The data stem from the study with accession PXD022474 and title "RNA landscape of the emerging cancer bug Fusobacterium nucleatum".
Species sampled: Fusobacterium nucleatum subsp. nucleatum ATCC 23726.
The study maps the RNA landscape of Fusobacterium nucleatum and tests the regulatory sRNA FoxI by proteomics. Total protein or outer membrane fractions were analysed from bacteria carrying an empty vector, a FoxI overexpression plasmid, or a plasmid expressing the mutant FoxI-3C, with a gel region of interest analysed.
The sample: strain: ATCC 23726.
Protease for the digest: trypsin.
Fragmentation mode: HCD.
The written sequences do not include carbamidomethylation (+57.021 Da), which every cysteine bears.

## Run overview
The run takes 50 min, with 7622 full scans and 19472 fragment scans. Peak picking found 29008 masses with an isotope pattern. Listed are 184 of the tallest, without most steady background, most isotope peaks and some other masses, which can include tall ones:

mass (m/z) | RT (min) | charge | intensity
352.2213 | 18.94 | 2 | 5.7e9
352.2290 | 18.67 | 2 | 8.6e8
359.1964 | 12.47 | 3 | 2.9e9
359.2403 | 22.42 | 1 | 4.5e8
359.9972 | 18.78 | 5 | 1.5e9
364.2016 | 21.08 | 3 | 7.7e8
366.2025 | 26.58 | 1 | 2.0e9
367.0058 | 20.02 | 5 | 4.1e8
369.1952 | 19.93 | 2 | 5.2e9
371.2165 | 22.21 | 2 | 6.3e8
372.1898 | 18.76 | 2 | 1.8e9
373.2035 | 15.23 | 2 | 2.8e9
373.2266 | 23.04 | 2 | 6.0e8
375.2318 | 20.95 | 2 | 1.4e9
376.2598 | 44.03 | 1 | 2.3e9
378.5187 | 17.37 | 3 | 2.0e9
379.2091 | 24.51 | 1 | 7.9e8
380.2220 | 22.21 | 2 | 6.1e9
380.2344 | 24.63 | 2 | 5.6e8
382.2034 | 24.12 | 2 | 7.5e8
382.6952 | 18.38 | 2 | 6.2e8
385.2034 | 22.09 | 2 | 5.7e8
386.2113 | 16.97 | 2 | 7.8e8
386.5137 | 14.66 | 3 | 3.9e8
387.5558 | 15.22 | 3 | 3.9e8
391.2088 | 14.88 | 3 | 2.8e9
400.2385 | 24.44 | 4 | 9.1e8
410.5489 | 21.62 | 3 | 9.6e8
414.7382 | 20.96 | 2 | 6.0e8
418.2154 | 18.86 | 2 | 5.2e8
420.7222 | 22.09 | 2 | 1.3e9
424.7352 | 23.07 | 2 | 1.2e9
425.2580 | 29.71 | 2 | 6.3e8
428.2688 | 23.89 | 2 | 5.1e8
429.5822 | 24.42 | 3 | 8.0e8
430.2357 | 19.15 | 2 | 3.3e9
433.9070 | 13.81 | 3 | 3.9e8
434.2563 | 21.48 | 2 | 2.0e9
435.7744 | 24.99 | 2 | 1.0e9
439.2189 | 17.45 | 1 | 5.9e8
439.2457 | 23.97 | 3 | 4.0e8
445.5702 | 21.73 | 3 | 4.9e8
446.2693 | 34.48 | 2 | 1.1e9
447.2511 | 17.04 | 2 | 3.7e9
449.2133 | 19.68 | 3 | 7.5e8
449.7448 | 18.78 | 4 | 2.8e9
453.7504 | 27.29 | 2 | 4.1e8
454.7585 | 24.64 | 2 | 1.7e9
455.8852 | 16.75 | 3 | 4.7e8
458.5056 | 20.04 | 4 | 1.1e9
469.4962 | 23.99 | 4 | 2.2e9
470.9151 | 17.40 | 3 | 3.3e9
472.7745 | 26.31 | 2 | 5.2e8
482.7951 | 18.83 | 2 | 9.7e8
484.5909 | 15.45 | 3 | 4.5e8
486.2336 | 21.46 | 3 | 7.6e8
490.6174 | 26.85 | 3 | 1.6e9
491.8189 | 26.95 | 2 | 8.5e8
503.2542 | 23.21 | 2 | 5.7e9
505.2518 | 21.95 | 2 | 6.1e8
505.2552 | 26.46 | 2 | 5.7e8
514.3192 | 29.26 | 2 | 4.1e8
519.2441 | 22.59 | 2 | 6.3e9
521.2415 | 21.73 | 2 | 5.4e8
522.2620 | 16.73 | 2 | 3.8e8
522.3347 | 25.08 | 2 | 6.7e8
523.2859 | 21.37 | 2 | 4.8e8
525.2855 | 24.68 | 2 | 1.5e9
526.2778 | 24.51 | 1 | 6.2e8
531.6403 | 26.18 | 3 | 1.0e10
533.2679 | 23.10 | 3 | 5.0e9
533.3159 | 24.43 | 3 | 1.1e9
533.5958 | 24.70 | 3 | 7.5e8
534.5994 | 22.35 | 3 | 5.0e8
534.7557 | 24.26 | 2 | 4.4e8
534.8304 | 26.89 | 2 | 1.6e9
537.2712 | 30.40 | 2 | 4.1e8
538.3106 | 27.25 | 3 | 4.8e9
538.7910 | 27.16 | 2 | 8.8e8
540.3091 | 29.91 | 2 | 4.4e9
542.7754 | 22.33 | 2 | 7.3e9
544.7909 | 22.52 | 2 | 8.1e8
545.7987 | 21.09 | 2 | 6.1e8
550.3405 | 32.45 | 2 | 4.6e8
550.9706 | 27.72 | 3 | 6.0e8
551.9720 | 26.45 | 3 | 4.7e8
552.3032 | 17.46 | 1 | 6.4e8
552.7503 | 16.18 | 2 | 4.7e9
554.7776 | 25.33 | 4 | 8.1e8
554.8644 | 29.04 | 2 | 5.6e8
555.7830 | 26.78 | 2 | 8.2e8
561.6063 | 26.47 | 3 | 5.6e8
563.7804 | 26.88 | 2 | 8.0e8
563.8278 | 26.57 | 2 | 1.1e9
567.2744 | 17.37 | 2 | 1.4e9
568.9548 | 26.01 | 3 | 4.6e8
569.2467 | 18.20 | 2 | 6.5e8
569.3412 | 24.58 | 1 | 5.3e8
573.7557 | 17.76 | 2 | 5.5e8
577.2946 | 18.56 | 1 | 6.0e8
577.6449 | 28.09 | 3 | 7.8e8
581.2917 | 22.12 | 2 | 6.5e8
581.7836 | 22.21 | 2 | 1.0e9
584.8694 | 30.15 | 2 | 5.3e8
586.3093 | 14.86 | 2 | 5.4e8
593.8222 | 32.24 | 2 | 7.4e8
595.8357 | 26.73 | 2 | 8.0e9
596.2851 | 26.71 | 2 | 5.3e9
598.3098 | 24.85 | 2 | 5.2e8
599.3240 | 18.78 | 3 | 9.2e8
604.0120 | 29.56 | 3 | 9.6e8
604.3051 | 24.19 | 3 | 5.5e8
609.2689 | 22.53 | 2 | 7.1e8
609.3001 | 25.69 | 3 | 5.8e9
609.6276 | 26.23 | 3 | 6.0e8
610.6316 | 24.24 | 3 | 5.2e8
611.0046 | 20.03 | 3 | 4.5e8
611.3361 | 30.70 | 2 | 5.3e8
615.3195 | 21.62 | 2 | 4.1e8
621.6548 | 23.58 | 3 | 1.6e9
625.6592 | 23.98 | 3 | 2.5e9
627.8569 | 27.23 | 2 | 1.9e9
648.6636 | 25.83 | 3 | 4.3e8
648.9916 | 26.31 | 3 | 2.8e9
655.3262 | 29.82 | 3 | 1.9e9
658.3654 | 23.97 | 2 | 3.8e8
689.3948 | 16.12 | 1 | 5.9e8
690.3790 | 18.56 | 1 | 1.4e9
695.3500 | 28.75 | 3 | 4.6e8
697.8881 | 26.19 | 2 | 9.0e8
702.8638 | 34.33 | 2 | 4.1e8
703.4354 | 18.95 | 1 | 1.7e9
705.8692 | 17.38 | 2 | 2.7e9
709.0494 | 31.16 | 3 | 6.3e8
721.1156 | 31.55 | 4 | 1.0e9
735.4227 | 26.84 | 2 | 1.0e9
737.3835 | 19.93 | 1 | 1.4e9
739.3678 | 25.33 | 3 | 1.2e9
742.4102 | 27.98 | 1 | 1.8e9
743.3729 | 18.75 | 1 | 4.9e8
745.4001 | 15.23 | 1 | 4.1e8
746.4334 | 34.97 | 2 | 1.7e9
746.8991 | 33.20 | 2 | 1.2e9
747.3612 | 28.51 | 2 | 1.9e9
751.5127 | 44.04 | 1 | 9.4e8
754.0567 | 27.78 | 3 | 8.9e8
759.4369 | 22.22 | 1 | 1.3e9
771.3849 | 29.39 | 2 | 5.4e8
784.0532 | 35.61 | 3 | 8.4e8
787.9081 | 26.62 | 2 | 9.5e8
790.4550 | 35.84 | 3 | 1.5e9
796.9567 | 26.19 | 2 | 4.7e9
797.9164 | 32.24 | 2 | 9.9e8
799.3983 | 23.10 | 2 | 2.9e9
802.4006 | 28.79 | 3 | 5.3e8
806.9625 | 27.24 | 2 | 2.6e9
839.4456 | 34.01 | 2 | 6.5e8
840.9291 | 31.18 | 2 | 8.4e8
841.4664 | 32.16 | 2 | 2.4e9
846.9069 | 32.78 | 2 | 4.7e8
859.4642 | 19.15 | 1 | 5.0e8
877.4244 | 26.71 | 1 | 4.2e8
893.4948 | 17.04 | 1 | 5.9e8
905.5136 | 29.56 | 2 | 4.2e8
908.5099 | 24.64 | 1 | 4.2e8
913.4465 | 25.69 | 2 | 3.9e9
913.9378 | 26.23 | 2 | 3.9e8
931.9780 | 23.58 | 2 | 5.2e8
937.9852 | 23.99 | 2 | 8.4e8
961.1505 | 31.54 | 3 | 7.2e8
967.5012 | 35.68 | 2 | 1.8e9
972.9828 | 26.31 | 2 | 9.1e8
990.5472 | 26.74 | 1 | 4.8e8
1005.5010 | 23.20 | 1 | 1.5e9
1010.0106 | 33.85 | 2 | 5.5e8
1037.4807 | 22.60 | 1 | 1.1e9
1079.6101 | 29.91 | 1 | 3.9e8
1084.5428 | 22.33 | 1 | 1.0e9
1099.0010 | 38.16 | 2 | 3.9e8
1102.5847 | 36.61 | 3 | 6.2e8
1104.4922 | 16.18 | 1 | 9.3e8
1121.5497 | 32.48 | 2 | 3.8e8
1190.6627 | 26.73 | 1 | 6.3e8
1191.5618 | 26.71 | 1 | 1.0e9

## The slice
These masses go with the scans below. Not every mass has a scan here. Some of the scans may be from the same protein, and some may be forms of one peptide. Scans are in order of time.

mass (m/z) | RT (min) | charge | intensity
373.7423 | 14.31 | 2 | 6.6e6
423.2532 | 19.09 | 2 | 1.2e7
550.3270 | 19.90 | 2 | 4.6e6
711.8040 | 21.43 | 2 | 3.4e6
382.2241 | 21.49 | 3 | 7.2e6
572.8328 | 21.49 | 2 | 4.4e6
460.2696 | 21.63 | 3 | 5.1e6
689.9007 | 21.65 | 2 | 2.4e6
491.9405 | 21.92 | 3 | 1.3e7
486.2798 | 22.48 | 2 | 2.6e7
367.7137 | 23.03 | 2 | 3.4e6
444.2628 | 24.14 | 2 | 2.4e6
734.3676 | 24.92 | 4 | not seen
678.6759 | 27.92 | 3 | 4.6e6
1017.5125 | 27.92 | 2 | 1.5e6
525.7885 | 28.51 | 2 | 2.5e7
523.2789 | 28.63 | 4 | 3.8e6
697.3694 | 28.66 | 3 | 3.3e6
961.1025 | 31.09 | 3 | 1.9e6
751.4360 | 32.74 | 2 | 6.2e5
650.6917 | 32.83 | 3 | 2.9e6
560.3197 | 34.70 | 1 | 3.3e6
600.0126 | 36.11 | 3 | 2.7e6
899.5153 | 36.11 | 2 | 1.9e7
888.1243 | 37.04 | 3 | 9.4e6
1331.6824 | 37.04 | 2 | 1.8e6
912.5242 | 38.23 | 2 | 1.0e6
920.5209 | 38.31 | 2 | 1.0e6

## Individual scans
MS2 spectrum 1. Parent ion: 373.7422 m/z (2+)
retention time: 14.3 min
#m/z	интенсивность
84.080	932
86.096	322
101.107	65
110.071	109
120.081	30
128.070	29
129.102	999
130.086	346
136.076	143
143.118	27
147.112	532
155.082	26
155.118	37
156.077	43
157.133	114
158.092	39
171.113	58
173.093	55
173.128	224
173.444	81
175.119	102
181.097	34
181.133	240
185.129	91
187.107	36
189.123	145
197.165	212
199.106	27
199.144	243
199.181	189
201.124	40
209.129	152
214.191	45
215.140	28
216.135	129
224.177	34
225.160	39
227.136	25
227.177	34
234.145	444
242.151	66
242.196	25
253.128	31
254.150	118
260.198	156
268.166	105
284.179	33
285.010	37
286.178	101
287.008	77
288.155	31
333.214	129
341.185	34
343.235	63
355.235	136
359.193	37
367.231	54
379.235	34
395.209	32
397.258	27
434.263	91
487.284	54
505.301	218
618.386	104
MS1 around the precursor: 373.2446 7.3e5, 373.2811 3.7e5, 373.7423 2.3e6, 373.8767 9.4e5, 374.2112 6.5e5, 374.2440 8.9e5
Peak labels: 129.102 (y1-H2O), 84.080 (imm K-NH3), 147.112 (y1), 234.145 (y2), 130.086 (y1-NH3), 86.096 (imm L/I), 505.301 (y5), 333.214 (y3), 216.135 (y2-H2O), 268.166 (int IAT-H2O), 618.386 (y6), 286.178 (int IAT), 434.263 (y4), 101.107 (a1), 487.284 (y5-H2O), 214.191 (a2), 225.160 (b2-NH3), 359.193 (int ATVS), 224.177 (b2-H2O), 288.155 (int TVS)
Call: KIATVSK
Match confidence: confident
Protein: Ribosome biogenesis GTPase YqeH (yqeH, D5RCM8)

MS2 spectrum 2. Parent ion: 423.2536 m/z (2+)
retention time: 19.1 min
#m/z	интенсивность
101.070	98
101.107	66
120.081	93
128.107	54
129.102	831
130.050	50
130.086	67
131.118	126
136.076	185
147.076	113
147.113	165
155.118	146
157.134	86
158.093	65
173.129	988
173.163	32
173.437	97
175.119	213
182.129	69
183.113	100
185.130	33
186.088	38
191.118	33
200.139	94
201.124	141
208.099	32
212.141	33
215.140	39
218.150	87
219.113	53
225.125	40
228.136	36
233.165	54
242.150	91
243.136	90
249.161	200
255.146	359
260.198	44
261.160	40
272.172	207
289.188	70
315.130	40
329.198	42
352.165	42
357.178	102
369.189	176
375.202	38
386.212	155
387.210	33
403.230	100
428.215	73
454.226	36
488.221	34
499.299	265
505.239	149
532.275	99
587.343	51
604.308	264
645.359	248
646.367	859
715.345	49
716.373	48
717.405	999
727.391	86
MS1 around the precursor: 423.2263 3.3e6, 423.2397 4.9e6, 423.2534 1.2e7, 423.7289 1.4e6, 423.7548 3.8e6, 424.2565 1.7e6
Peak labels: 717.405 (y6), 646.367 (y5), 255.146 (y2-NH3), 499.299 (y4), 175.119 (y1), 272.172 (y2), 369.189 (y3-NH3), 386.212 (y3), 183.113 (b2-NH3), 200.139 (b2), 120.081 (imm F), 182.129 (b2-H2O), 101.107 (a1), 158.093 (y1-NH3), 329.198 (b3-H2O), 375.202 (int FIN)
Call: KAFINPR
Match confidence: confident
Protein: Ribosome biogenesis GTPase YqeH (yqeH, D5RCM8)

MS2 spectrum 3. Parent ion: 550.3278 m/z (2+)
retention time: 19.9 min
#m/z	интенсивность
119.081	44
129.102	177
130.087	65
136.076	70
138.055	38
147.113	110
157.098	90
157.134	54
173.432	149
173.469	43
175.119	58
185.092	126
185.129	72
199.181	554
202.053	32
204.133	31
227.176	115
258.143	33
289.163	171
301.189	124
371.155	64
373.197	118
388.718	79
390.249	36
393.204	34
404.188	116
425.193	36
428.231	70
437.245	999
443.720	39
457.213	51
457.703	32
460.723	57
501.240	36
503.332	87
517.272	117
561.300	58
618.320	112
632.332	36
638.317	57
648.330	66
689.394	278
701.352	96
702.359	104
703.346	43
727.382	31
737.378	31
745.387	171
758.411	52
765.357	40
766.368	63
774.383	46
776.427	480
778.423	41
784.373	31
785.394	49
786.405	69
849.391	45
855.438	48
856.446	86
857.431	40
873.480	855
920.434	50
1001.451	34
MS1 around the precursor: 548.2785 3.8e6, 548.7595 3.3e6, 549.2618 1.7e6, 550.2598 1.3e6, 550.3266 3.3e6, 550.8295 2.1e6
Peak labels: 437.245 (y8²⁺), 873.480 (y8), 199.181 (a2), 776.427 (y7), 689.394 (y6), 129.102 (y1-H2O), 185.092 (int PS), 227.176 (b2), 147.113 (y1), 157.098 (int PS-CO), 503.332 (y4), 856.446 (y8-NH3), 388.718 (y7²⁺), 130.087 (y1-NH3), 371.155 (int PSGE), 758.411 (y7-H2O), 390.249 (y3)
Call: IIPSGEISRK
Match confidence: confident
Protein: Ribosome biogenesis GTPase YqeH (yqeH, D5RCM8)
Likely interfering peptide: IAM[Oxidation]M[Oxidation]TLDGGR (2+), giving 175.119 (y1), 185.129 (b2), 289.163 (y3), 404.188 (y4), 517.272 (y5), 618.320 (y6), 765.357 (y7)

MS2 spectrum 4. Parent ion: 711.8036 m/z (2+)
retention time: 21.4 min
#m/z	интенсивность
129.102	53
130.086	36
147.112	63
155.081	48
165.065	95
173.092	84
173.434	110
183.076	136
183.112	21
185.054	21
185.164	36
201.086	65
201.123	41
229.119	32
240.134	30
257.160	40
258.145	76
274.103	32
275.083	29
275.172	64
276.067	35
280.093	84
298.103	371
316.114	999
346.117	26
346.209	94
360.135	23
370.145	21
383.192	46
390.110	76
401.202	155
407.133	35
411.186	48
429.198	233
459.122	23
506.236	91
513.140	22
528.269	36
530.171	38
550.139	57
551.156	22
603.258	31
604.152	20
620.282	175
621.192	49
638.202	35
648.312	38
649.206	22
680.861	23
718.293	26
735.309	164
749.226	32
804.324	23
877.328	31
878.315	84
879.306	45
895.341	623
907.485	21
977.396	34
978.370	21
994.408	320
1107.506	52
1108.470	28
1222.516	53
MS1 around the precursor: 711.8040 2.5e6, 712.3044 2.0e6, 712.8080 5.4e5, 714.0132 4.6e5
Peak labels: 316.114 (b3), 895.341 (y7), 298.103 (b3-H2O), 994.408 (y8), 429.198 (b4), 620.282 (y5), 735.309 (y6), 401.202 (a4), 183.076 (b2-H2O), 346.209 (y3), 506.236 (y4), 173.092 (a2), 878.315 (y7-NH3), 390.110 (int CDN), 258.145 (y2-NH3), 201.086 (b2), 275.172 (y2), 147.112 (y1), 550.139 (int CDNC), 1222.516 (y10), 129.102 (y1-H2O), 411.186 (b4-H2O), 201.123 (int DL-CO), 257.160 (y2-H2O), 130.086 (y1-NH3), 528.269 (b5), 276.067 (int CD), 229.119 (int DL), 877.328 (y7-H2O), 603.258 (y5-NH3), 275.083 (int NC), 346.117 (int NCA), 360.135 (int CAQ)
Call: [Acetyl]-ASDLVCDNCAQK
Match confidence: fairly confident
Protein: Ribosome biogenesis GTPase YqeH (yqeH, D5RCM8)

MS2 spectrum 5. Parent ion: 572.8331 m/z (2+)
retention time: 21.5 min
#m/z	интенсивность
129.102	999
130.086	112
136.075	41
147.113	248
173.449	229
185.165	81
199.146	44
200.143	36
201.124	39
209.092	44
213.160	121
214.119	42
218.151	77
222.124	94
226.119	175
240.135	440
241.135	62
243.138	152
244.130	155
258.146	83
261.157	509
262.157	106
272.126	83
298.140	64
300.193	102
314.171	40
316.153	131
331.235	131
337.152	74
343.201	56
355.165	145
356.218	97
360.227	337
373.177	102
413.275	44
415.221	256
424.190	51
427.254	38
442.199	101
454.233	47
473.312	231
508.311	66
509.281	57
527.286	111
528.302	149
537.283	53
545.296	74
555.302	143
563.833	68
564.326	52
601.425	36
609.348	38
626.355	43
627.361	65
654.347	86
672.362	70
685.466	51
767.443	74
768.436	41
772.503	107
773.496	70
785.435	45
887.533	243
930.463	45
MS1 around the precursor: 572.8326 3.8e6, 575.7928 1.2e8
Peak labels: 129.102 (y1-H2O), 261.157 (y2), 240.135 (b2-H2O), 360.227 (y3), 415.221 (int DSIV), 147.113 (y1), 887.533 (y8), 473.312 (y4), 244.130 (y2-NH3), 355.165 (b3-H2O), 316.153 (int DSI), 213.160 (int IV), 130.086 (y1-NH3), 772.503 (y7), 373.177 (b3), 300.193 (int SIV), 442.199 (b4-H2O), 654.347 (b6-H2O), 258.146 (b2), 185.165 (int IV-CO), 767.443 (b7-H2O), 672.362 (b6), 563.833 (parent-H2O²⁺), 508.311 (y9²⁺), 298.140 (int DSI-H2O), 343.201 (y3-NH3), 564.326 (parent-NH3²⁺), 685.466 (y6), 785.435 (b7), 214.119 (int VN), 201.124 (int SI)
Call: EKDSIVIVNK
Match confidence: confident
Protein: Ribosome biogenesis GTPase YqeH (yqeH, D5RCM8)

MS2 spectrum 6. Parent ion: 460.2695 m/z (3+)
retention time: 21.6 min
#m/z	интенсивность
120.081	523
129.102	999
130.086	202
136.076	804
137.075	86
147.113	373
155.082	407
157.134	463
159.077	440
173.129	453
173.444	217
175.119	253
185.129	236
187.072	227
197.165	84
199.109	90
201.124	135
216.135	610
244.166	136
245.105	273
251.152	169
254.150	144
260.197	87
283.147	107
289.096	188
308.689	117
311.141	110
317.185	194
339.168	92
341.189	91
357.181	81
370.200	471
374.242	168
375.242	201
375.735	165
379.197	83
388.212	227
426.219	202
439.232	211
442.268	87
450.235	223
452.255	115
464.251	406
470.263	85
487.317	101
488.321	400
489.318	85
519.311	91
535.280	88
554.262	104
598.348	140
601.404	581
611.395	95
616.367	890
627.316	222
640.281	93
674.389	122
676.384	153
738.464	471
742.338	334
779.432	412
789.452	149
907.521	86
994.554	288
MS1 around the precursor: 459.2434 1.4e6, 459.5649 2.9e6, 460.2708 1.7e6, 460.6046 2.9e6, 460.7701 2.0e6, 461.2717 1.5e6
Peak labels: 129.102 (y1-H2O), 616.367 (y6), 136.076 (imm Y), 157.134 (a2), 779.432 (y7), 147.113 (y1), 994.554 (y9), 185.129 (b2), 130.086 (y1-NH3), 308.689 (y6²⁺), 519.311 (y5), 260.197 (y2), 907.521 (y8), 470.263 (int PGTTI), 379.197 (int SKY)
Call: IATVSKYPGTTIK
Match confidence: confident
Protein: Ribosome biogenesis GTPase YqeH (yqeH, D5RCM8)

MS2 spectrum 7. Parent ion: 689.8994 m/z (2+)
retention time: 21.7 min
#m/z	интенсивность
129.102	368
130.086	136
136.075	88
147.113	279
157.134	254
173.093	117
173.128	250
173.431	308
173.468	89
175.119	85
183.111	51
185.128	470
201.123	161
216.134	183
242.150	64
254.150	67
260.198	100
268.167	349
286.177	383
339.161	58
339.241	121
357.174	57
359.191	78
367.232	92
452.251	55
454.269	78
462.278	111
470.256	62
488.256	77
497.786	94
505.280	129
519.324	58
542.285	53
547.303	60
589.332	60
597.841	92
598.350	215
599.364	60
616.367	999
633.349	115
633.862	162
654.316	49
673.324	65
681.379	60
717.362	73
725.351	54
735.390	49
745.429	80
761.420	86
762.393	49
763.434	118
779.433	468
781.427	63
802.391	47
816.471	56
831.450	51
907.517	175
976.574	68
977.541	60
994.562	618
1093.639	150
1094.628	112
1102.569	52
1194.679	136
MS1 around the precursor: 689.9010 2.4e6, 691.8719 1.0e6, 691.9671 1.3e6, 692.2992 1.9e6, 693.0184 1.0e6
The same neutral mass as scan 6, at another charge and at about the same time. Shared peaks include that scan's b2, y1, y2, y5, y6, y7, y8 and y9.
Peak labels: 616.367 (y6), 994.562 (y9), 185.128 (b2), 779.433 (y7), 286.177 (b3), 129.102 (y1-H2O), 268.167 (b3-H2O), 147.113 (y1), 157.134 (a2), 173.128 (int TV-CO), 598.350 (y6-H2O), 216.134 (int SK), 907.517 (y8), 201.123 (int TV), 1093.639 (y10), 130.086 (y1-NH3), 1194.679 (y11), 763.434 (b7), 173.093 (int AT), 633.349 (y12²⁺), 260.198 (y2), 497.786 (y9²⁺), 367.232 (b4-H2O), 597.841 (y11²⁺), 136.075 (imm Y), 761.420 (y7-H2O), 745.429 (b7-H2O), 359.191 (int ATVS), 454.269 (y8²⁺), 977.541 (y9-NH3), 589.332 (y11-NH3²⁺), 681.379 (parent-NH3²⁺), 519.324 (y5), 1102.569 (b11-NH3), 762.393 (y7-NH3)
Call: IATVSKYPGTTIK
Match confidence: confident
Protein: Ribosome biogenesis GTPase YqeH (yqeH, D5RCM8)

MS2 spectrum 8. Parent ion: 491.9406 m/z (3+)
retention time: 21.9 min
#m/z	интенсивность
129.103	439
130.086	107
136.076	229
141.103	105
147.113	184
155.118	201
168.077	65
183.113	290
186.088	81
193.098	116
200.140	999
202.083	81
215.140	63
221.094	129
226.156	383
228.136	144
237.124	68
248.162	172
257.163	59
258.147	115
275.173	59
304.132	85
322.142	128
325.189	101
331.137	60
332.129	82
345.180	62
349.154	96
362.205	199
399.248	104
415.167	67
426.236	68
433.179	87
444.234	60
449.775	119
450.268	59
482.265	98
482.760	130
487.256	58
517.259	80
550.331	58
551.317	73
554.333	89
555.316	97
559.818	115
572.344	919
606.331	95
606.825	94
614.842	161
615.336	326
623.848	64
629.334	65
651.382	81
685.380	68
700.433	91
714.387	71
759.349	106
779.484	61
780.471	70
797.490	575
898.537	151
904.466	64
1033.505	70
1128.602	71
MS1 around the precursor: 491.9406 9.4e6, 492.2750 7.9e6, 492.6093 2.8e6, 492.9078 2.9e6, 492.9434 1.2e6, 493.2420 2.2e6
Peak labels: 200.140 (a2), 572.344 (y5), 797.490 (y7), 129.103 (y1-H2O), 226.156 (int PK), 615.336 (y11-NH3²⁺), 136.076 (imm Y), 362.205 (y3), 147.113 (y1), 248.162 (y2), 614.842 (y11-H2O²⁺), 898.537 (y8), 228.136 (b2), 221.094 (int GY), 322.142 (int GYT), 449.775 (y8²⁺), 193.098 (int GY-CO), 559.818 (y10²⁺), 130.086 (y1-NH3), 399.248 (y7²⁺), 325.189 (int PIN), 555.316 (y5-NH3), 349.154 (int QGY), 700.433 (y6), 554.333 (y5-H2O), 304.132 (int GYT-H2O), 651.382 (int PKPINT), 186.088 (int QG), 780.471 (y7-NH3), 426.236 (int PINT), 623.848 (y11²⁺), 345.180 (y3-NH3), 779.484 (y7-H2O)
Call: NLQGYTPKPINTK
Match confidence: confident
Protein: Ribosome biogenesis GTPase YqeH (yqeH, D5RCM8)

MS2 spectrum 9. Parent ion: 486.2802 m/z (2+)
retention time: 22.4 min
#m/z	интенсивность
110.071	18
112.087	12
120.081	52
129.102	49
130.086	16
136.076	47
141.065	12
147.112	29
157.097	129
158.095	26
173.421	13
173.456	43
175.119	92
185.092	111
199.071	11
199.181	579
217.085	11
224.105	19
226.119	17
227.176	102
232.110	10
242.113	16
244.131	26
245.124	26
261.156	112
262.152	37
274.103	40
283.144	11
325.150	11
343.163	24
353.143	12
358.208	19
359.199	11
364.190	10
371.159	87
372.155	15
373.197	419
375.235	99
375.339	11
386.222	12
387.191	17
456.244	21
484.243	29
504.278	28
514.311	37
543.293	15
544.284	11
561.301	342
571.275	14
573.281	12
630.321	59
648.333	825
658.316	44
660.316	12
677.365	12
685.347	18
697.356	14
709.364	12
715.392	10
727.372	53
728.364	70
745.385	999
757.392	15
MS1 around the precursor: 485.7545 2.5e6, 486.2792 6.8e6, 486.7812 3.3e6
Relative to scan 3, the neutral mass is about 128.10 Da lighter. Shared peaks include that scan's b2. Shifted by that mass: that scan's y3 to 262.152 (y2 here), y4 to 375.235 (y3 here), y6 to 561.301 (y5 here), y7 to 648.333 (y6 here), y8 to 745.385 (y7 here).
Peak labels: 745.385 (y7), 648.333 (y6), 199.181 (a2), 373.197 (y7²⁺), 561.301 (y5), 157.097 (int PS-CO), 185.092 (int PS), 227.176 (b2), 375.235 (y3), 175.119 (y1), 371.159 (int PSGE), 728.364 (y7-NH3), 630.321 (y6-H2O), 727.372 (y7-H2O), 274.103 (int SGE), 262.152 (y2), 484.243 (int PSGEI), 504.278 (y4), 158.095 (y1-NH3), 245.124 (y2-NH3), 244.131 (y4-NH3²⁺), 224.105 (int PSG-H2O), 358.208 (y3-NH3), 387.191 (int SGEI), 242.113 (int PSG), 543.293 (y5-H2O), 571.275 (int PSGEIS), 112.087 (imm R-NH3), 364.190 (y7-H2O²⁺)
Call: IIPSGEISR
Match confidence: confident
Protein: Ribosome biogenesis GTPase YqeH (yqeH, D5RCM8)

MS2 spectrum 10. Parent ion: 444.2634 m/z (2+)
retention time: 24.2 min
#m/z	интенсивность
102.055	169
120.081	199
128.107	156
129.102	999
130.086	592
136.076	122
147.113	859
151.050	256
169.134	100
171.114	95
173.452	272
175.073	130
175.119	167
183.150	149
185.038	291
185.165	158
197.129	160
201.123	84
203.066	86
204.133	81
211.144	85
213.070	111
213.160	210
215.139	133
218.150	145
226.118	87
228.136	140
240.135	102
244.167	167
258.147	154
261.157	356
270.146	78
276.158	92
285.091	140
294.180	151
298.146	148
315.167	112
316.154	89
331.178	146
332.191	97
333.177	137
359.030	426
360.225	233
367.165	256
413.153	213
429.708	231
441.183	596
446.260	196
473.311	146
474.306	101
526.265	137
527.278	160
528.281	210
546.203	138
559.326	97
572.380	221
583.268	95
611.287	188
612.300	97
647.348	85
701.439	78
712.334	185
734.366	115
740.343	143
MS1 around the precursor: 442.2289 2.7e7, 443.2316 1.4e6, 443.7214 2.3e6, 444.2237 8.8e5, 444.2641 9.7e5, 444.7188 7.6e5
Compared with scan 5, this peptide measures about 257.14 Da lighter. Shared peaks include that scan's y1, y2, y3 and y4.
Peak labels: 129.102 (y1-H2O), 147.113 (y1), 130.086 (y1-NH3), 261.157 (y2), 360.225 (y3), 572.380 (y5), 298.146 (b3-H2O), 473.311 (y4), 175.073 (a2), 316.154 (b3), 203.066 (b2)
Call: DSIVIVNK
Match confidence: fairly confident
Protein: Ribosome biogenesis GTPase YqeH (yqeH, D5RCM8)

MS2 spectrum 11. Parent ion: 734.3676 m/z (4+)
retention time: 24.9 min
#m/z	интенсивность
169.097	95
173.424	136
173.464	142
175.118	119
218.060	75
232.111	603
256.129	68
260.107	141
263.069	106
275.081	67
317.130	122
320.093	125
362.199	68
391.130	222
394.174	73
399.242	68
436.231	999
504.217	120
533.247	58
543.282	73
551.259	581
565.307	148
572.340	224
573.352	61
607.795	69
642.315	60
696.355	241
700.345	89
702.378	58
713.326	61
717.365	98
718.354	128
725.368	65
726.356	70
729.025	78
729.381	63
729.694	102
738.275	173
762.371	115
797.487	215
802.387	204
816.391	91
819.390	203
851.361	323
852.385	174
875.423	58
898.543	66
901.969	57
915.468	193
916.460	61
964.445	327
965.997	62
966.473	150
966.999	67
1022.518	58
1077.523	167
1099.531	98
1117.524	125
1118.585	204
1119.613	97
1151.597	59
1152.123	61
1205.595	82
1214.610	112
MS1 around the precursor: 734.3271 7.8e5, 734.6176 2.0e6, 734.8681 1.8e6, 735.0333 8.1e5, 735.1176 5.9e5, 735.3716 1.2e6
Against scan 8, this peptide measures about 1460.64 Da heavier. Shared peaks include scan 8's y3, y5, y7, y7²⁺ and y8.
Peak labels: 232.111 (a2), 572.340 (y5), 797.487 (y7), 260.107 (b2), 317.130 (b3), 362.199 (y3), 399.242 (y7²⁺), 898.543 (y8), 1151.597 (y20²⁺)
Call: CVGCGVELQNTDKNLQGYTPKPINTK
Match confidence: fairly confident
Protein: Ribosome biogenesis GTPase YqeH (yqeH, D5RCM8)
Likely interfering peptide: M[Oxidation]DGAIILNDDCSK (2+), giving 263.069 (b2), 320.093 (b3), 391.130 (b4), 394.174 (y3), 738.275 (y6), 964.445 (y8), 1077.523 (y9)

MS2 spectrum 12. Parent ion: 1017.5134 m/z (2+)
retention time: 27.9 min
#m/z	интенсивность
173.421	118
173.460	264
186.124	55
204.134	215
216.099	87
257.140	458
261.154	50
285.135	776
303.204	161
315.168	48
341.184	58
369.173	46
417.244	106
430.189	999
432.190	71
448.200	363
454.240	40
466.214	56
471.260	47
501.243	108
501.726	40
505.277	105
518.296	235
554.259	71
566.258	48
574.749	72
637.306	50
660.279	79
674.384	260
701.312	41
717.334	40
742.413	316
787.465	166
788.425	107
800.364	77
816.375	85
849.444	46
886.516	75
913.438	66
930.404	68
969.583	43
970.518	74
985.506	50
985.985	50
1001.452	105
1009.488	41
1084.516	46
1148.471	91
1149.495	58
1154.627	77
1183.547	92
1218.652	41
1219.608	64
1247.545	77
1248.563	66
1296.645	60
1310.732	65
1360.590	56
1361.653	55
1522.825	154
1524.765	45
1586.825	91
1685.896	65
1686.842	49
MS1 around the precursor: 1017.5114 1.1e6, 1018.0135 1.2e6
Peak labels: 430.189 (b3-H2O), 285.135 (b2), 257.140 (a2), 448.200 (b3), 674.384 (y7), 518.296 (y5), 204.134 (y2), 787.465 (y8), 303.204 (y3), 1522.825 (y16-CH4SO), 417.244 (y4), 1001.452 (b9), 1148.471 (b10), 1586.825 (y16), 216.099 (int TN), 816.375 (b7), 660.279 (b5), 1247.545 (b11), 574.749 (b10²⁺), 432.190 (int VNAM[Oxidation]), 554.259 (int PDGVNA), 930.404 (b8), 1685.896 (y17-CH4SO), 1296.645 (b12-CH4SO), 186.124 (y2-H2O), 315.168 (int VTN), 1218.652 (y12)
Call: HFYPDGVNAM[Oxidation]VIGVTNVGK
Match confidence: confident
Protein: Ribosome biogenesis GTPase YqeH (yqeH, D5RCM8)

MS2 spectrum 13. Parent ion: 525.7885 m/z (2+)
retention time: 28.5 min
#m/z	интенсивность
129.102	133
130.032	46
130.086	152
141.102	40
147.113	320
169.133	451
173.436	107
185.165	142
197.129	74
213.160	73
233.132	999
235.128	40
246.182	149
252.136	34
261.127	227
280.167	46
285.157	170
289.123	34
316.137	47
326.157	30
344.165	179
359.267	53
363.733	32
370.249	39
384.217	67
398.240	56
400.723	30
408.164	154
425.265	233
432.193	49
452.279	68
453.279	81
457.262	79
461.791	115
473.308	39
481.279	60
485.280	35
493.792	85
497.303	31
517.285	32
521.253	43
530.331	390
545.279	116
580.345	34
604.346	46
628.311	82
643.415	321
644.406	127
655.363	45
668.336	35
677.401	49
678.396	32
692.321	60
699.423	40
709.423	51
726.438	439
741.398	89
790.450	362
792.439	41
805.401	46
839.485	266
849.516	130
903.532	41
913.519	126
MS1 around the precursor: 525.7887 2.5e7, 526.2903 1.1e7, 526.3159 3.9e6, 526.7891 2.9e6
Peak labels: 233.132 (a2), 530.331 (y5), 790.450 (y7), 643.415 (y6), 147.113 (y1), 261.127 (b2), 344.165 (b3-CH4SO), 285.157 (int IGN), 408.164 (b3), 130.086 (y1-NH3), 246.182 (y2), 185.165 (int LV-CO), 129.102 (y1-H2O), 741.398 (b7-CH4SO), 493.792 (parent-CH4SO²⁺), 628.311 (b6-CH4SO), 197.129 (b2-CH4SO), 213.160 (int LV), 452.279 (y8²⁺), 692.321 (b6), 398.240 (int IGNL), 359.267 (y3), 432.193 (int M[Oxidation]IGN), 805.401 (b7), 521.253 (b4), 903.532 (y8), 473.308 (y4)
Call: M[Oxidation]IM[Oxidation]IGNLVK
Match confidence: confident
Protein: Ribosome biogenesis GTPase YqeH (yqeH, D5RCM8)

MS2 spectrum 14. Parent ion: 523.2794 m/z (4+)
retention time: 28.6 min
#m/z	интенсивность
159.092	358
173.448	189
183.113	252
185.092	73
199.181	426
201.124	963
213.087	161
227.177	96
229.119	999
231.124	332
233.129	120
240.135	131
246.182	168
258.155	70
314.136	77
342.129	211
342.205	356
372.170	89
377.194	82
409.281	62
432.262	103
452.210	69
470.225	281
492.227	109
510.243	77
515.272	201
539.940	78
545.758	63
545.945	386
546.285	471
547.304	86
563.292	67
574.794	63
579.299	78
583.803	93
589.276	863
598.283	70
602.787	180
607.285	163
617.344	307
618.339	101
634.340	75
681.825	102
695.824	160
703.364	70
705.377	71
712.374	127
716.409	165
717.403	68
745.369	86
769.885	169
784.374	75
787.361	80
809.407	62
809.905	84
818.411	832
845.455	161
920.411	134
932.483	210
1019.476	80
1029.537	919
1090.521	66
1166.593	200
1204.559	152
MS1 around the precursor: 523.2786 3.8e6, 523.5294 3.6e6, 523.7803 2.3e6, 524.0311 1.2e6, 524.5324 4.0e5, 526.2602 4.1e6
Peak labels: 229.119 (b2), 201.124 (a2), 1029.537 (y9), 818.411 (y14²⁺), 199.181 (int LI-CO), 545.945 (y14³⁺), 159.092 (imm W), 342.205 (b3), 617.344 (y5), 470.225 (int PDEK), 342.129 (int PDE), 932.483 (y8), 515.272 (y9²⁺), 1166.593 (y10), 769.885 (y13²⁺), 246.182 (y2), 716.409 (y6), 607.285 (int PDEKH), 845.455 (y7), 213.087 (int PD), 712.374 (y12²⁺), 432.262 (y3), 227.177 (int LI), 583.803 (y10²⁺), 372.170 (int ANW), 809.905 (y14-NH3²⁺), 314.136 (int PSE), 185.092 (int PS), 703.364 (y12-H2O²⁺), 598.283 (int PSEVAN), 574.794 (y10-H2O²⁺), 809.407 (y14-H2O²⁺)
Call: LDLIPDEKHPSEVANWVK
Match confidence: confident
Protein: Ribosome biogenesis GTPase YqeH (yqeH, D5RCM8)

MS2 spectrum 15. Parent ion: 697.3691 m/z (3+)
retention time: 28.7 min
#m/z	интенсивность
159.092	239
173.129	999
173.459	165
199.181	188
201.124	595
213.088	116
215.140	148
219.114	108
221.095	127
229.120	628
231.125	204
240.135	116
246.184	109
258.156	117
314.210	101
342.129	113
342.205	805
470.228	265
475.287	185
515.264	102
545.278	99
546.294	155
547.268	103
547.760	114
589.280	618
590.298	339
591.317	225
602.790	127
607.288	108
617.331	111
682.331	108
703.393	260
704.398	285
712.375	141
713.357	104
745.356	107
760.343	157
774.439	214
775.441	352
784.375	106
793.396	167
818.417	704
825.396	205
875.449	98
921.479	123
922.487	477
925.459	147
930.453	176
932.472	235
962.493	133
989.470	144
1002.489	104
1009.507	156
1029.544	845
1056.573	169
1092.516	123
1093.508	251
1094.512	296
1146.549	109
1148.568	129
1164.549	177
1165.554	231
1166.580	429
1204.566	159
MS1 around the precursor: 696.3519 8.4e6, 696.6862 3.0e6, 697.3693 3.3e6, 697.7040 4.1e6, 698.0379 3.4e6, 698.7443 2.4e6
Same neutral mass as scan 14, at another charge and at about the same time. Recurring here: that scan's y2, y5, y8, y9, y9²⁺, y10, y12²⁺ and y14²⁺.
Peak labels: 1029.544 (y9), 342.205 (b3), 818.417 (y14²⁺), 229.120 (b2), 201.124 (a2), 922.487 (y16-H2O²⁺), 1166.580 (y10), 470.228 (int PDEK), 159.092 (imm W), 932.472 (y8), 546.294 (y4), 712.375 (y12²⁺), 1148.568 (y10-H2O), 342.129 (int PDE), 617.331 (y5), 246.184 (y2), 607.288 (int PDEKH), 515.264 (y9²⁺), 314.210 (a3)
Call: LDLIPDEKHPSEVANWVK
Match confidence: confident
Protein: Ribosome biogenesis GTPase YqeH (yqeH, D5RCM8)

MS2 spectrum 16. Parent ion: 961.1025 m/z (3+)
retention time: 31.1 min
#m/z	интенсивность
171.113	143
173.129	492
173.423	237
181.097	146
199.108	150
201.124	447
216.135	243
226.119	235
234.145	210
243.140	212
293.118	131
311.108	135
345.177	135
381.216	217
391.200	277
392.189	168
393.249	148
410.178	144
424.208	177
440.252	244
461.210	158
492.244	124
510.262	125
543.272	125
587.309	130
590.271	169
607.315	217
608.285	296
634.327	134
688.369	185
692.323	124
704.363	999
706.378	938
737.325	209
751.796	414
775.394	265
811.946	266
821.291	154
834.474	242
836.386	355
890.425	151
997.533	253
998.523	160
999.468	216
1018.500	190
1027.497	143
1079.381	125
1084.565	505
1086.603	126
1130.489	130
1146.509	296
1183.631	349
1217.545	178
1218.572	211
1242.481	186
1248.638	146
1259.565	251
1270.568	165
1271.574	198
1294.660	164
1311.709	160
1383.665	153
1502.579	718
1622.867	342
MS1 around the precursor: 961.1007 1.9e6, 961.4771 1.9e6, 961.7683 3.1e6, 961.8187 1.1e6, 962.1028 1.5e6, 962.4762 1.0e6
Peak labels: 1502.579 (y11), 751.796 (y11²⁺), 440.252 (b4-H2O), 216.135 (b2), 1018.500 (b9), 199.108 (b2-NH3), 1248.638 (b11-H2O), 345.177 (b3), 587.309 (b5)
Call: SKELELGNFFTIPCDCCKEEYNK
Match confidence: tentative
Protein: Ribosome biogenesis GTPase YqeH (yqeH, D5RCM8), if the peptide is right
Likely interfering peptide: DSNKYEVYM[Oxidation]LPTLQVSYKPTDFVK (3+), giving 393.249 (y3), 706.378 (y6), 834.474 (y7), 836.386 (b7), 997.533 (y8), 1084.565 (y9), 1259.565 (b10)

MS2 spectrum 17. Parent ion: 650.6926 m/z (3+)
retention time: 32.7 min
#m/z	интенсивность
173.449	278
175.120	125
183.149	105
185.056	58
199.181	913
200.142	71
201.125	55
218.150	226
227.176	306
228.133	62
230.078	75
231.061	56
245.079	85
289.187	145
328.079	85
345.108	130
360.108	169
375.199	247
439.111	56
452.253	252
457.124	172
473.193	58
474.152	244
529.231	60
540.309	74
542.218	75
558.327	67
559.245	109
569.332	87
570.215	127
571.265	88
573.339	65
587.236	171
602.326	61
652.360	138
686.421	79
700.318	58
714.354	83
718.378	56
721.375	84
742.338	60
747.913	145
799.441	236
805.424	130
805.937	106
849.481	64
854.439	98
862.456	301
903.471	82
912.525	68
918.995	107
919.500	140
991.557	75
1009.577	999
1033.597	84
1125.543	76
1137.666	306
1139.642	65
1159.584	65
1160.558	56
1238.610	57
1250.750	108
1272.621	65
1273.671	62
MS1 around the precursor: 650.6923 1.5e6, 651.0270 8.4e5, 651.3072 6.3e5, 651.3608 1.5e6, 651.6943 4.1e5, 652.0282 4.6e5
Peak labels: 1009.577 (y9), 199.181 (a2), 227.176 (b2), 1137.666 (y10), 862.456 (y15²⁺), 452.253 (y4), 799.441 (y7), 218.150 (y2), 289.187 (y3), 747.913 (y13²⁺), 919.500 (y16²⁺ 13C), 652.360 (y6), 345.108 (int NDD), 805.424 (y14²⁺), 1250.750 (y11), 918.995 (y16²⁺), 571.265 (b5), 569.332 (y10²⁺), 245.079 (int DE), 991.557 (y9-H2O), 230.078 (int ND), 200.142 (y2-H2O), 912.525 (y8), 558.327 (int PIFSI), 228.133 (int LN), 700.318 (b6), 231.061 (int DD), 201.125 (y2-NH3)
Call: ILNDDEIKPIFSIYAAK
Match confidence: confident
Protein: Ribosome biogenesis GTPase YqeH (yqeH, D5RCM8) (or a close relative)

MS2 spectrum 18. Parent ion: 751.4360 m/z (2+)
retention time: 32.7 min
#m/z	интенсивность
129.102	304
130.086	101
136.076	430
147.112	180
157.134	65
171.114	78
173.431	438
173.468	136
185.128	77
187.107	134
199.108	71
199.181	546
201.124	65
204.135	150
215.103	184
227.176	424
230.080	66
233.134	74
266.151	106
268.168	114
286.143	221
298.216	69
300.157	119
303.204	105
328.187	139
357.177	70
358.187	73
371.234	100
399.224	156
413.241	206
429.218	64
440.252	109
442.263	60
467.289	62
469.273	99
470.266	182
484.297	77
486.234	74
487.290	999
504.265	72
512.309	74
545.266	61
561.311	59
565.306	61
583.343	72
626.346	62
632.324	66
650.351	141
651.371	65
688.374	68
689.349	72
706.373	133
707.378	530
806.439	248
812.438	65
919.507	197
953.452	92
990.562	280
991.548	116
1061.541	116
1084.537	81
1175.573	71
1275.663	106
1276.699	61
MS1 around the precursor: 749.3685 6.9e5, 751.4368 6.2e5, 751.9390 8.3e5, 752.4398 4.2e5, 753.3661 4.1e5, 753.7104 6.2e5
Peak labels: 487.290 (y5), 199.181 (a2), 707.378 (y7), 136.076 (imm Y), 227.176 (b2), 129.102 (y1-H2O), 990.562 (y10), 806.439 (y8), 286.143 (int ADV), 413.241 (b4), 215.103 (int DV), 470.266 (y5-NH3), 147.112 (y1), 399.224 (int LADV), 204.135 (y2), 650.351 (y6), 187.107 (y2-NH3), 300.157 (int LAD), 303.204 (y3), 130.086 (y1-NH3), 469.273 (y5-H2O), 171.114 (int VA), 185.128 (int LA), 512.309 (b5), 583.343 (b6), 357.177 (int ADVA), 298.216 (b3), 157.134 (int LA-CO)
Call: LLADVALVGYPSVGK
Match confidence: confident
Protein: GTPase Obg (obg, Q8RHS8)

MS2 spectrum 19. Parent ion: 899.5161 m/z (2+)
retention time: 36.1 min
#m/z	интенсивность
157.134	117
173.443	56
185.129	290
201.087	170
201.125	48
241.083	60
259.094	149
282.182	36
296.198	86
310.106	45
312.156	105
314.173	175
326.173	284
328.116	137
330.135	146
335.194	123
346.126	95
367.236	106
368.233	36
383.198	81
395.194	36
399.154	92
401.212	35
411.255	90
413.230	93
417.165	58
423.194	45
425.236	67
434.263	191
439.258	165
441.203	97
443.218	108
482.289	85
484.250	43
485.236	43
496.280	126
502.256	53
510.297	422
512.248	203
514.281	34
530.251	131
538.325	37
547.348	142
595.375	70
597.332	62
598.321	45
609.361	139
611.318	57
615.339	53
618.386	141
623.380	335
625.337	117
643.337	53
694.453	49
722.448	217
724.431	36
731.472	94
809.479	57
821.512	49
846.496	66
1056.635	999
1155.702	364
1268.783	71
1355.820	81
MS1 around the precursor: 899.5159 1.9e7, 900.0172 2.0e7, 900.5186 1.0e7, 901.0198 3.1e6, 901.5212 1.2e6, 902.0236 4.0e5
Peak labels: 1056.635 (y10), 510.297 (int PLDIA), 1155.702 (y11), 623.380 (int PLDIAI), 185.129 (b2), 326.173 (int PLD), 434.263 (y4), 314.173 (b3), 439.258 (int PLDI), 547.348 (y5), 618.386 (y6), 328.116 (int EES-H2O), 530.251 (b5), 335.194 (y3), 157.134 (a2), 443.218 (b4), 346.126 (int EES), 731.472 (y7), 1355.820 (y13), 1268.783 (y12), 846.496 (y8), 417.165 (int AEES), 615.339 (a6), 643.337 (b6), 502.256 (a5)
Call: LAEESIVPLDIAIVSTK
Match confidence: confident
Protein: Ribosome biogenesis GTPase YqeH (yqeH, D5RCM8)

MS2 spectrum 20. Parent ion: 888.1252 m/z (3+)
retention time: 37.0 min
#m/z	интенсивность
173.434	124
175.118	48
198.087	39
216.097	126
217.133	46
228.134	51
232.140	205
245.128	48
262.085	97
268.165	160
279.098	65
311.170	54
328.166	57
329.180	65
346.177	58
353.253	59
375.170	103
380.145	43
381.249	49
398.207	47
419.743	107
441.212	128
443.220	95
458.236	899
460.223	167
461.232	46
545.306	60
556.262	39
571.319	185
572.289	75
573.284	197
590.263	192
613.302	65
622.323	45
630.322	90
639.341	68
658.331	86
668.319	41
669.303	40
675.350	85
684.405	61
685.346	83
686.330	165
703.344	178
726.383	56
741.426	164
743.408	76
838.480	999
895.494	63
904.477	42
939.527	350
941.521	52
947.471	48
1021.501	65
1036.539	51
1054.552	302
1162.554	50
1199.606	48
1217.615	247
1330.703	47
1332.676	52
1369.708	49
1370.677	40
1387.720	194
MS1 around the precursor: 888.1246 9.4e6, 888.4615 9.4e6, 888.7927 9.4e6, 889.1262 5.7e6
Peak labels: 838.480 (y8), 458.236 (y4), 939.527 (y9), 1054.552 (y10), 1217.615 (y11), 232.140 (y2), 1387.720 (y13), 590.263 (b5), 571.319 (y5), 703.344 (b6), 741.426 (y7), 268.165 (int PGL), 441.212 (y4-NH3), 216.097 (b2), 419.743 (y8²⁺), 375.170 (int LNM[Oxidation]), 262.085 (int NM[Oxidation]), 443.220 (b4), 630.322 (int PFTNIG), 675.350 (a6), 639.341 (b6-CH4SO), 279.098 (int YD), 329.180 (b3), 684.405 (y6), 346.177 (int PFT), 328.166 (int PFT-H2O), 311.170 (b3-H2O), 1332.676 (b12), 1036.539 (y10-H2O), 228.134 (int LN), 1162.554 (b10), 1369.708 (y13-H2O), 381.249 (int PGLI), 1199.606 (y11-H2O), 947.471 (b8), 245.128 (int PF), 175.118 (y1), 1330.703 (y12), 217.133 (int PF-CO), 380.145 (int YDT), 1370.677 (y13-NH3), 198.087 (b2-H2O)
Call: NTLNM[Oxidation]IPFTNIGLYDTPGLIPEGR
Match confidence: confident
Protein: Ribosome biogenesis GTPase YqeH (yqeH, D5RCM8)

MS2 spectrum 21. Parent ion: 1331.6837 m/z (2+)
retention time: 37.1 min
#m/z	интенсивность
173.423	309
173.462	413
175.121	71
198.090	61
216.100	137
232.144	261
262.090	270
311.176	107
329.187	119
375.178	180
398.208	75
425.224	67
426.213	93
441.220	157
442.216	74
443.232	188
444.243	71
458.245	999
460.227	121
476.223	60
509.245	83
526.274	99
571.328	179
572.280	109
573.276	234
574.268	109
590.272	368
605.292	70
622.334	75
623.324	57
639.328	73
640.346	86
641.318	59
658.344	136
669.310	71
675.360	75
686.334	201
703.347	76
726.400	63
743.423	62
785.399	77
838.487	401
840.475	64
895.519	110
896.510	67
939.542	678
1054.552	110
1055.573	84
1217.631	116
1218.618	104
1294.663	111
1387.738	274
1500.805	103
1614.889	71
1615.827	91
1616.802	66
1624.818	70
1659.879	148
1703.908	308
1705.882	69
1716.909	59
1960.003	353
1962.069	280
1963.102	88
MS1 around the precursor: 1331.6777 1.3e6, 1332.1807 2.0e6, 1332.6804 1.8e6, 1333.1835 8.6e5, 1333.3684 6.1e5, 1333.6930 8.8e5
The same neutral mass as scan 20, in a different charge state and at about the same time. Shared peaks include that scan's y2, y4, y5, y8, y9, y10, y11 and y13.
Peak labels: 458.245 (y4), 939.542 (y9), 838.487 (y8), 590.272 (b5), 1960.003 (y18), 1387.738 (y13), 262.090 (int NM[Oxidation]), 232.144 (y2), 686.334 (b6-NH3), 443.232 (b4), 571.328 (y5), 441.220 (y4-NH3), 216.100 (b2), 460.227 (int PFTN), 329.187 (b3), 1217.631 (y11), 1054.552 (y10), 311.176 (b3-H2O), 1500.805 (y14), 703.347 (b6), 675.360 (a6), 175.121 (y1), 1614.889 (y15), 425.224 (b4-H2O), 198.090 (b2-H2O), 476.223 (int TLNM[Oxidation])
Call: NTLNM[Oxidation]IPFTNIGLYDTPGLIPEGR
Match confidence: confident
Protein: Ribosome biogenesis GTPase YqeH (yqeH, D5RCM8)

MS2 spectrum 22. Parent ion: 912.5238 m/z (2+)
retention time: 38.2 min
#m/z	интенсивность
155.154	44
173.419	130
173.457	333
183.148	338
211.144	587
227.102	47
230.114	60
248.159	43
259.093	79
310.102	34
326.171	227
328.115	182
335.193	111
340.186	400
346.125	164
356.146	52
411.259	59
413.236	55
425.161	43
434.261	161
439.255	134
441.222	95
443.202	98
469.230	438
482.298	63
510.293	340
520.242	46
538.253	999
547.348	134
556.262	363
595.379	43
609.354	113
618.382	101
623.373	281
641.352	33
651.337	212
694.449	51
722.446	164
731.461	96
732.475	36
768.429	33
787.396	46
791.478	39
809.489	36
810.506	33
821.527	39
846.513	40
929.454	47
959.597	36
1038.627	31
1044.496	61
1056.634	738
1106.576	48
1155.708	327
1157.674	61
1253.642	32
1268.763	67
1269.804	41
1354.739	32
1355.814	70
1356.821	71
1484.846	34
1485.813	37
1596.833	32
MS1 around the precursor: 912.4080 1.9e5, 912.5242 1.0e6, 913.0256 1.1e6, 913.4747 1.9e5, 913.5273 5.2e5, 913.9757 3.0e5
Compared with scan 19, this peptide measures about 26.02 Da heavier. Shared peaks include scan 19's y4, y5, y6, y7, y10, y11, y12 and y13. Shifted by that mass: scan 19's b2 to 211.144, b3 to 340.186, b4 to 469.230, b5 to 556.262.
Peak labels: 538.253 (b5-H2O), 1056.634 (y10), 211.144 (b2), 469.230 (b4), 340.186 (b3), 556.262 (b5), 510.293 (int PLDIA), 183.148 (a2), 1155.708 (y11), 623.373 (int PLDIAI), 326.171 (int PLD), 651.337 (b6-H2O), 328.115 (int EES-H2O), 346.125 (int EES), 434.261 (y4), 547.348 (y5), 439.255 (int PLDI), 335.193 (y3), 618.382 (y6), 731.461 (y7), 259.093 (int EE), 1356.821 (y13 13C), 1355.814 (y13), 1268.763 (y12), 248.159 (y2), 1484.846 (y14), 1038.627 (y10-H2O)
Call: [Delta:H(2)C(2)]-LAEESIVPLDIAIVSTK
Match confidence: fairly confident
Protein: Ribosome biogenesis GTPase YqeH (yqeH, D5RCM8)

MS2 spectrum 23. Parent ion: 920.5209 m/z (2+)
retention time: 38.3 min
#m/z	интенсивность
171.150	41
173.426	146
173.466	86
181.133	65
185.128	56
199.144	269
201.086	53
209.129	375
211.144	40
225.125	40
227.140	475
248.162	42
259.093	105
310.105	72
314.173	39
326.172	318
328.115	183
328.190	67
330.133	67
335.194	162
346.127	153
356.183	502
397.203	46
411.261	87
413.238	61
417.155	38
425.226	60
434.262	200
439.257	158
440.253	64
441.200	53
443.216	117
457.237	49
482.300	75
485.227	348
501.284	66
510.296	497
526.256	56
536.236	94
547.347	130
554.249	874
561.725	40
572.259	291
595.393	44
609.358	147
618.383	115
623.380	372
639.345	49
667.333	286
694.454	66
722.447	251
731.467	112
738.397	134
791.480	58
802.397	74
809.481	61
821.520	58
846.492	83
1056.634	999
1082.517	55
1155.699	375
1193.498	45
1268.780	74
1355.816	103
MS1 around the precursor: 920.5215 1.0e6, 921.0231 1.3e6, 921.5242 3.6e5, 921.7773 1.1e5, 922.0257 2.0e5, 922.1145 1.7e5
Compared with scan 19, this peptide measures about 42.01 Da heavier. The peaks in common include scan 19's y5, y6, y7, y8, y10, y11, y12 and y13. Moved by the same mass: that scan's b2 to 227.140, b3 to 356.183, b4 to 485.227, b5 to 572.259.
Peak labels: 1056.634 (y10), 554.249 (b5-H2O), 356.183 (b3), 510.296 (int PLDIA), 227.140 (b2), 1155.699 (y11), 209.129 (b2-H2O), 623.380 (int PLDIAI), 485.227 (b4), 326.172 (int PLD), 572.259 (b5), 667.333 (b6-H2O), 199.144 (a2), 434.262 (y4), 328.115 (int EES-H2O), 335.194 (y3), 439.257 (int PLDI), 346.127 (int EES), 547.347 (y5), 618.383 (y6), 731.467 (y7), 259.093 (int EE), 1355.816 (y13), 846.492 (y8), 1268.780 (y12), 328.190 (a3), 330.133 (int AEE), 413.238 (int LDIA), 185.128 (int IA), 201.086 (int AE), 248.162 (y2), 211.144 (int PL)
Call: [Acetyl]-LAEESIVPLDIAIVSTK
Match confidence: fairly confident
Protein: Ribosome biogenesis GTPase YqeH (yqeH, D5RCM8)

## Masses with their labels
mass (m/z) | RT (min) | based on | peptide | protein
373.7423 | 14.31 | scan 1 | KIATVSK | yqeH
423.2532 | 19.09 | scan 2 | KAFINPR | yqeH
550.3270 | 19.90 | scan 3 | IIPSGEISRK | yqeH
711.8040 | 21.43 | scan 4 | [Acetyl]-ASDLVCDNCAQK | yqeH
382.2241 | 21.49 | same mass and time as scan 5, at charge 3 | EKDSIVIVNK | yqeH
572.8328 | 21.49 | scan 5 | EKDSIVIVNK | yqeH
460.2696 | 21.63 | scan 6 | IATVSKYPGTTIK | yqeH
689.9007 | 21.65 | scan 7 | IATVSKYPGTTIK | yqeH
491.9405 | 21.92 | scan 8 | NLQGYTPKPINTK | yqeH
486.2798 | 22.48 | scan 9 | IIPSGEISR | yqeH
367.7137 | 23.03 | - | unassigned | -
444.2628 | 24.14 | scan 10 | DSIVIVNK | yqeH
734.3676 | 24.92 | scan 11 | CVGCGVELQNTDKNLQGYTPKPINTK | yqeH
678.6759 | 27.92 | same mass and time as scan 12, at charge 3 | HFYPDGVNAM[Oxidation]VIGVTNVGK | yqeH
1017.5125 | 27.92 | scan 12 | HFYPDGVNAM[Oxidation]VIGVTNVGK | yqeH
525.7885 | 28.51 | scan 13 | M[Oxidation]IM[Oxidation]IGNLVK | yqeH
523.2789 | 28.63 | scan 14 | LDLIPDEKHPSEVANWVK | yqeH
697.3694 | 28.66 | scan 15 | LDLIPDEKHPSEVANWVK | yqeH
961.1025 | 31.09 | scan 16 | SKELELGNFFTIPCDCCKEEYNK (uncertain) | yqeH, if the peptide is right
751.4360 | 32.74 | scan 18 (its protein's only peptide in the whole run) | LLADVALVGYPSVGK | obg (rests on one peptide)
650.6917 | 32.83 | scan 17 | ILNDDEIKPIFSIYAAK | yqeH (or a close relative)
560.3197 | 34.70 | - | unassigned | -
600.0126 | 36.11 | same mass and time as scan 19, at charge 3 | LAEESIVPLDIAIVSTK | yqeH
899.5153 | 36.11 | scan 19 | LAEESIVPLDIAIVSTK | yqeH
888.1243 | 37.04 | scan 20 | NTLNM[Oxidation]IPFTNIGLYDTPGLIPEGR | yqeH
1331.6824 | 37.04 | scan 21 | NTLNM[Oxidation]IPFTNIGLYDTPGLIPEGR | yqeH
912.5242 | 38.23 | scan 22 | [Delta:H(2)C(2)]-LAEESIVPLDIAIVSTK | yqeH
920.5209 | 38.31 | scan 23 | [Acetyl]-LAEESIVPLDIAIVSTK | yqeH

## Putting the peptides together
- Scans 1, 2, 3, 4, 5, 6, 7, 8, 9, 10, 11, 12, 13, 14, 15, 17, 19, 20, 21, 22 and 23: 16 peptides of Ribosome biogenesis GTPase YqeH (yqeH, D5RCM8). These scans cover residues 5-30, 94-121, 124-140, 154-172, 183-242, 251-259, 262-278 and 359-365 of its 366 residues. 1 of the peptides could also come from a close relative. Scan 16 may belong here too.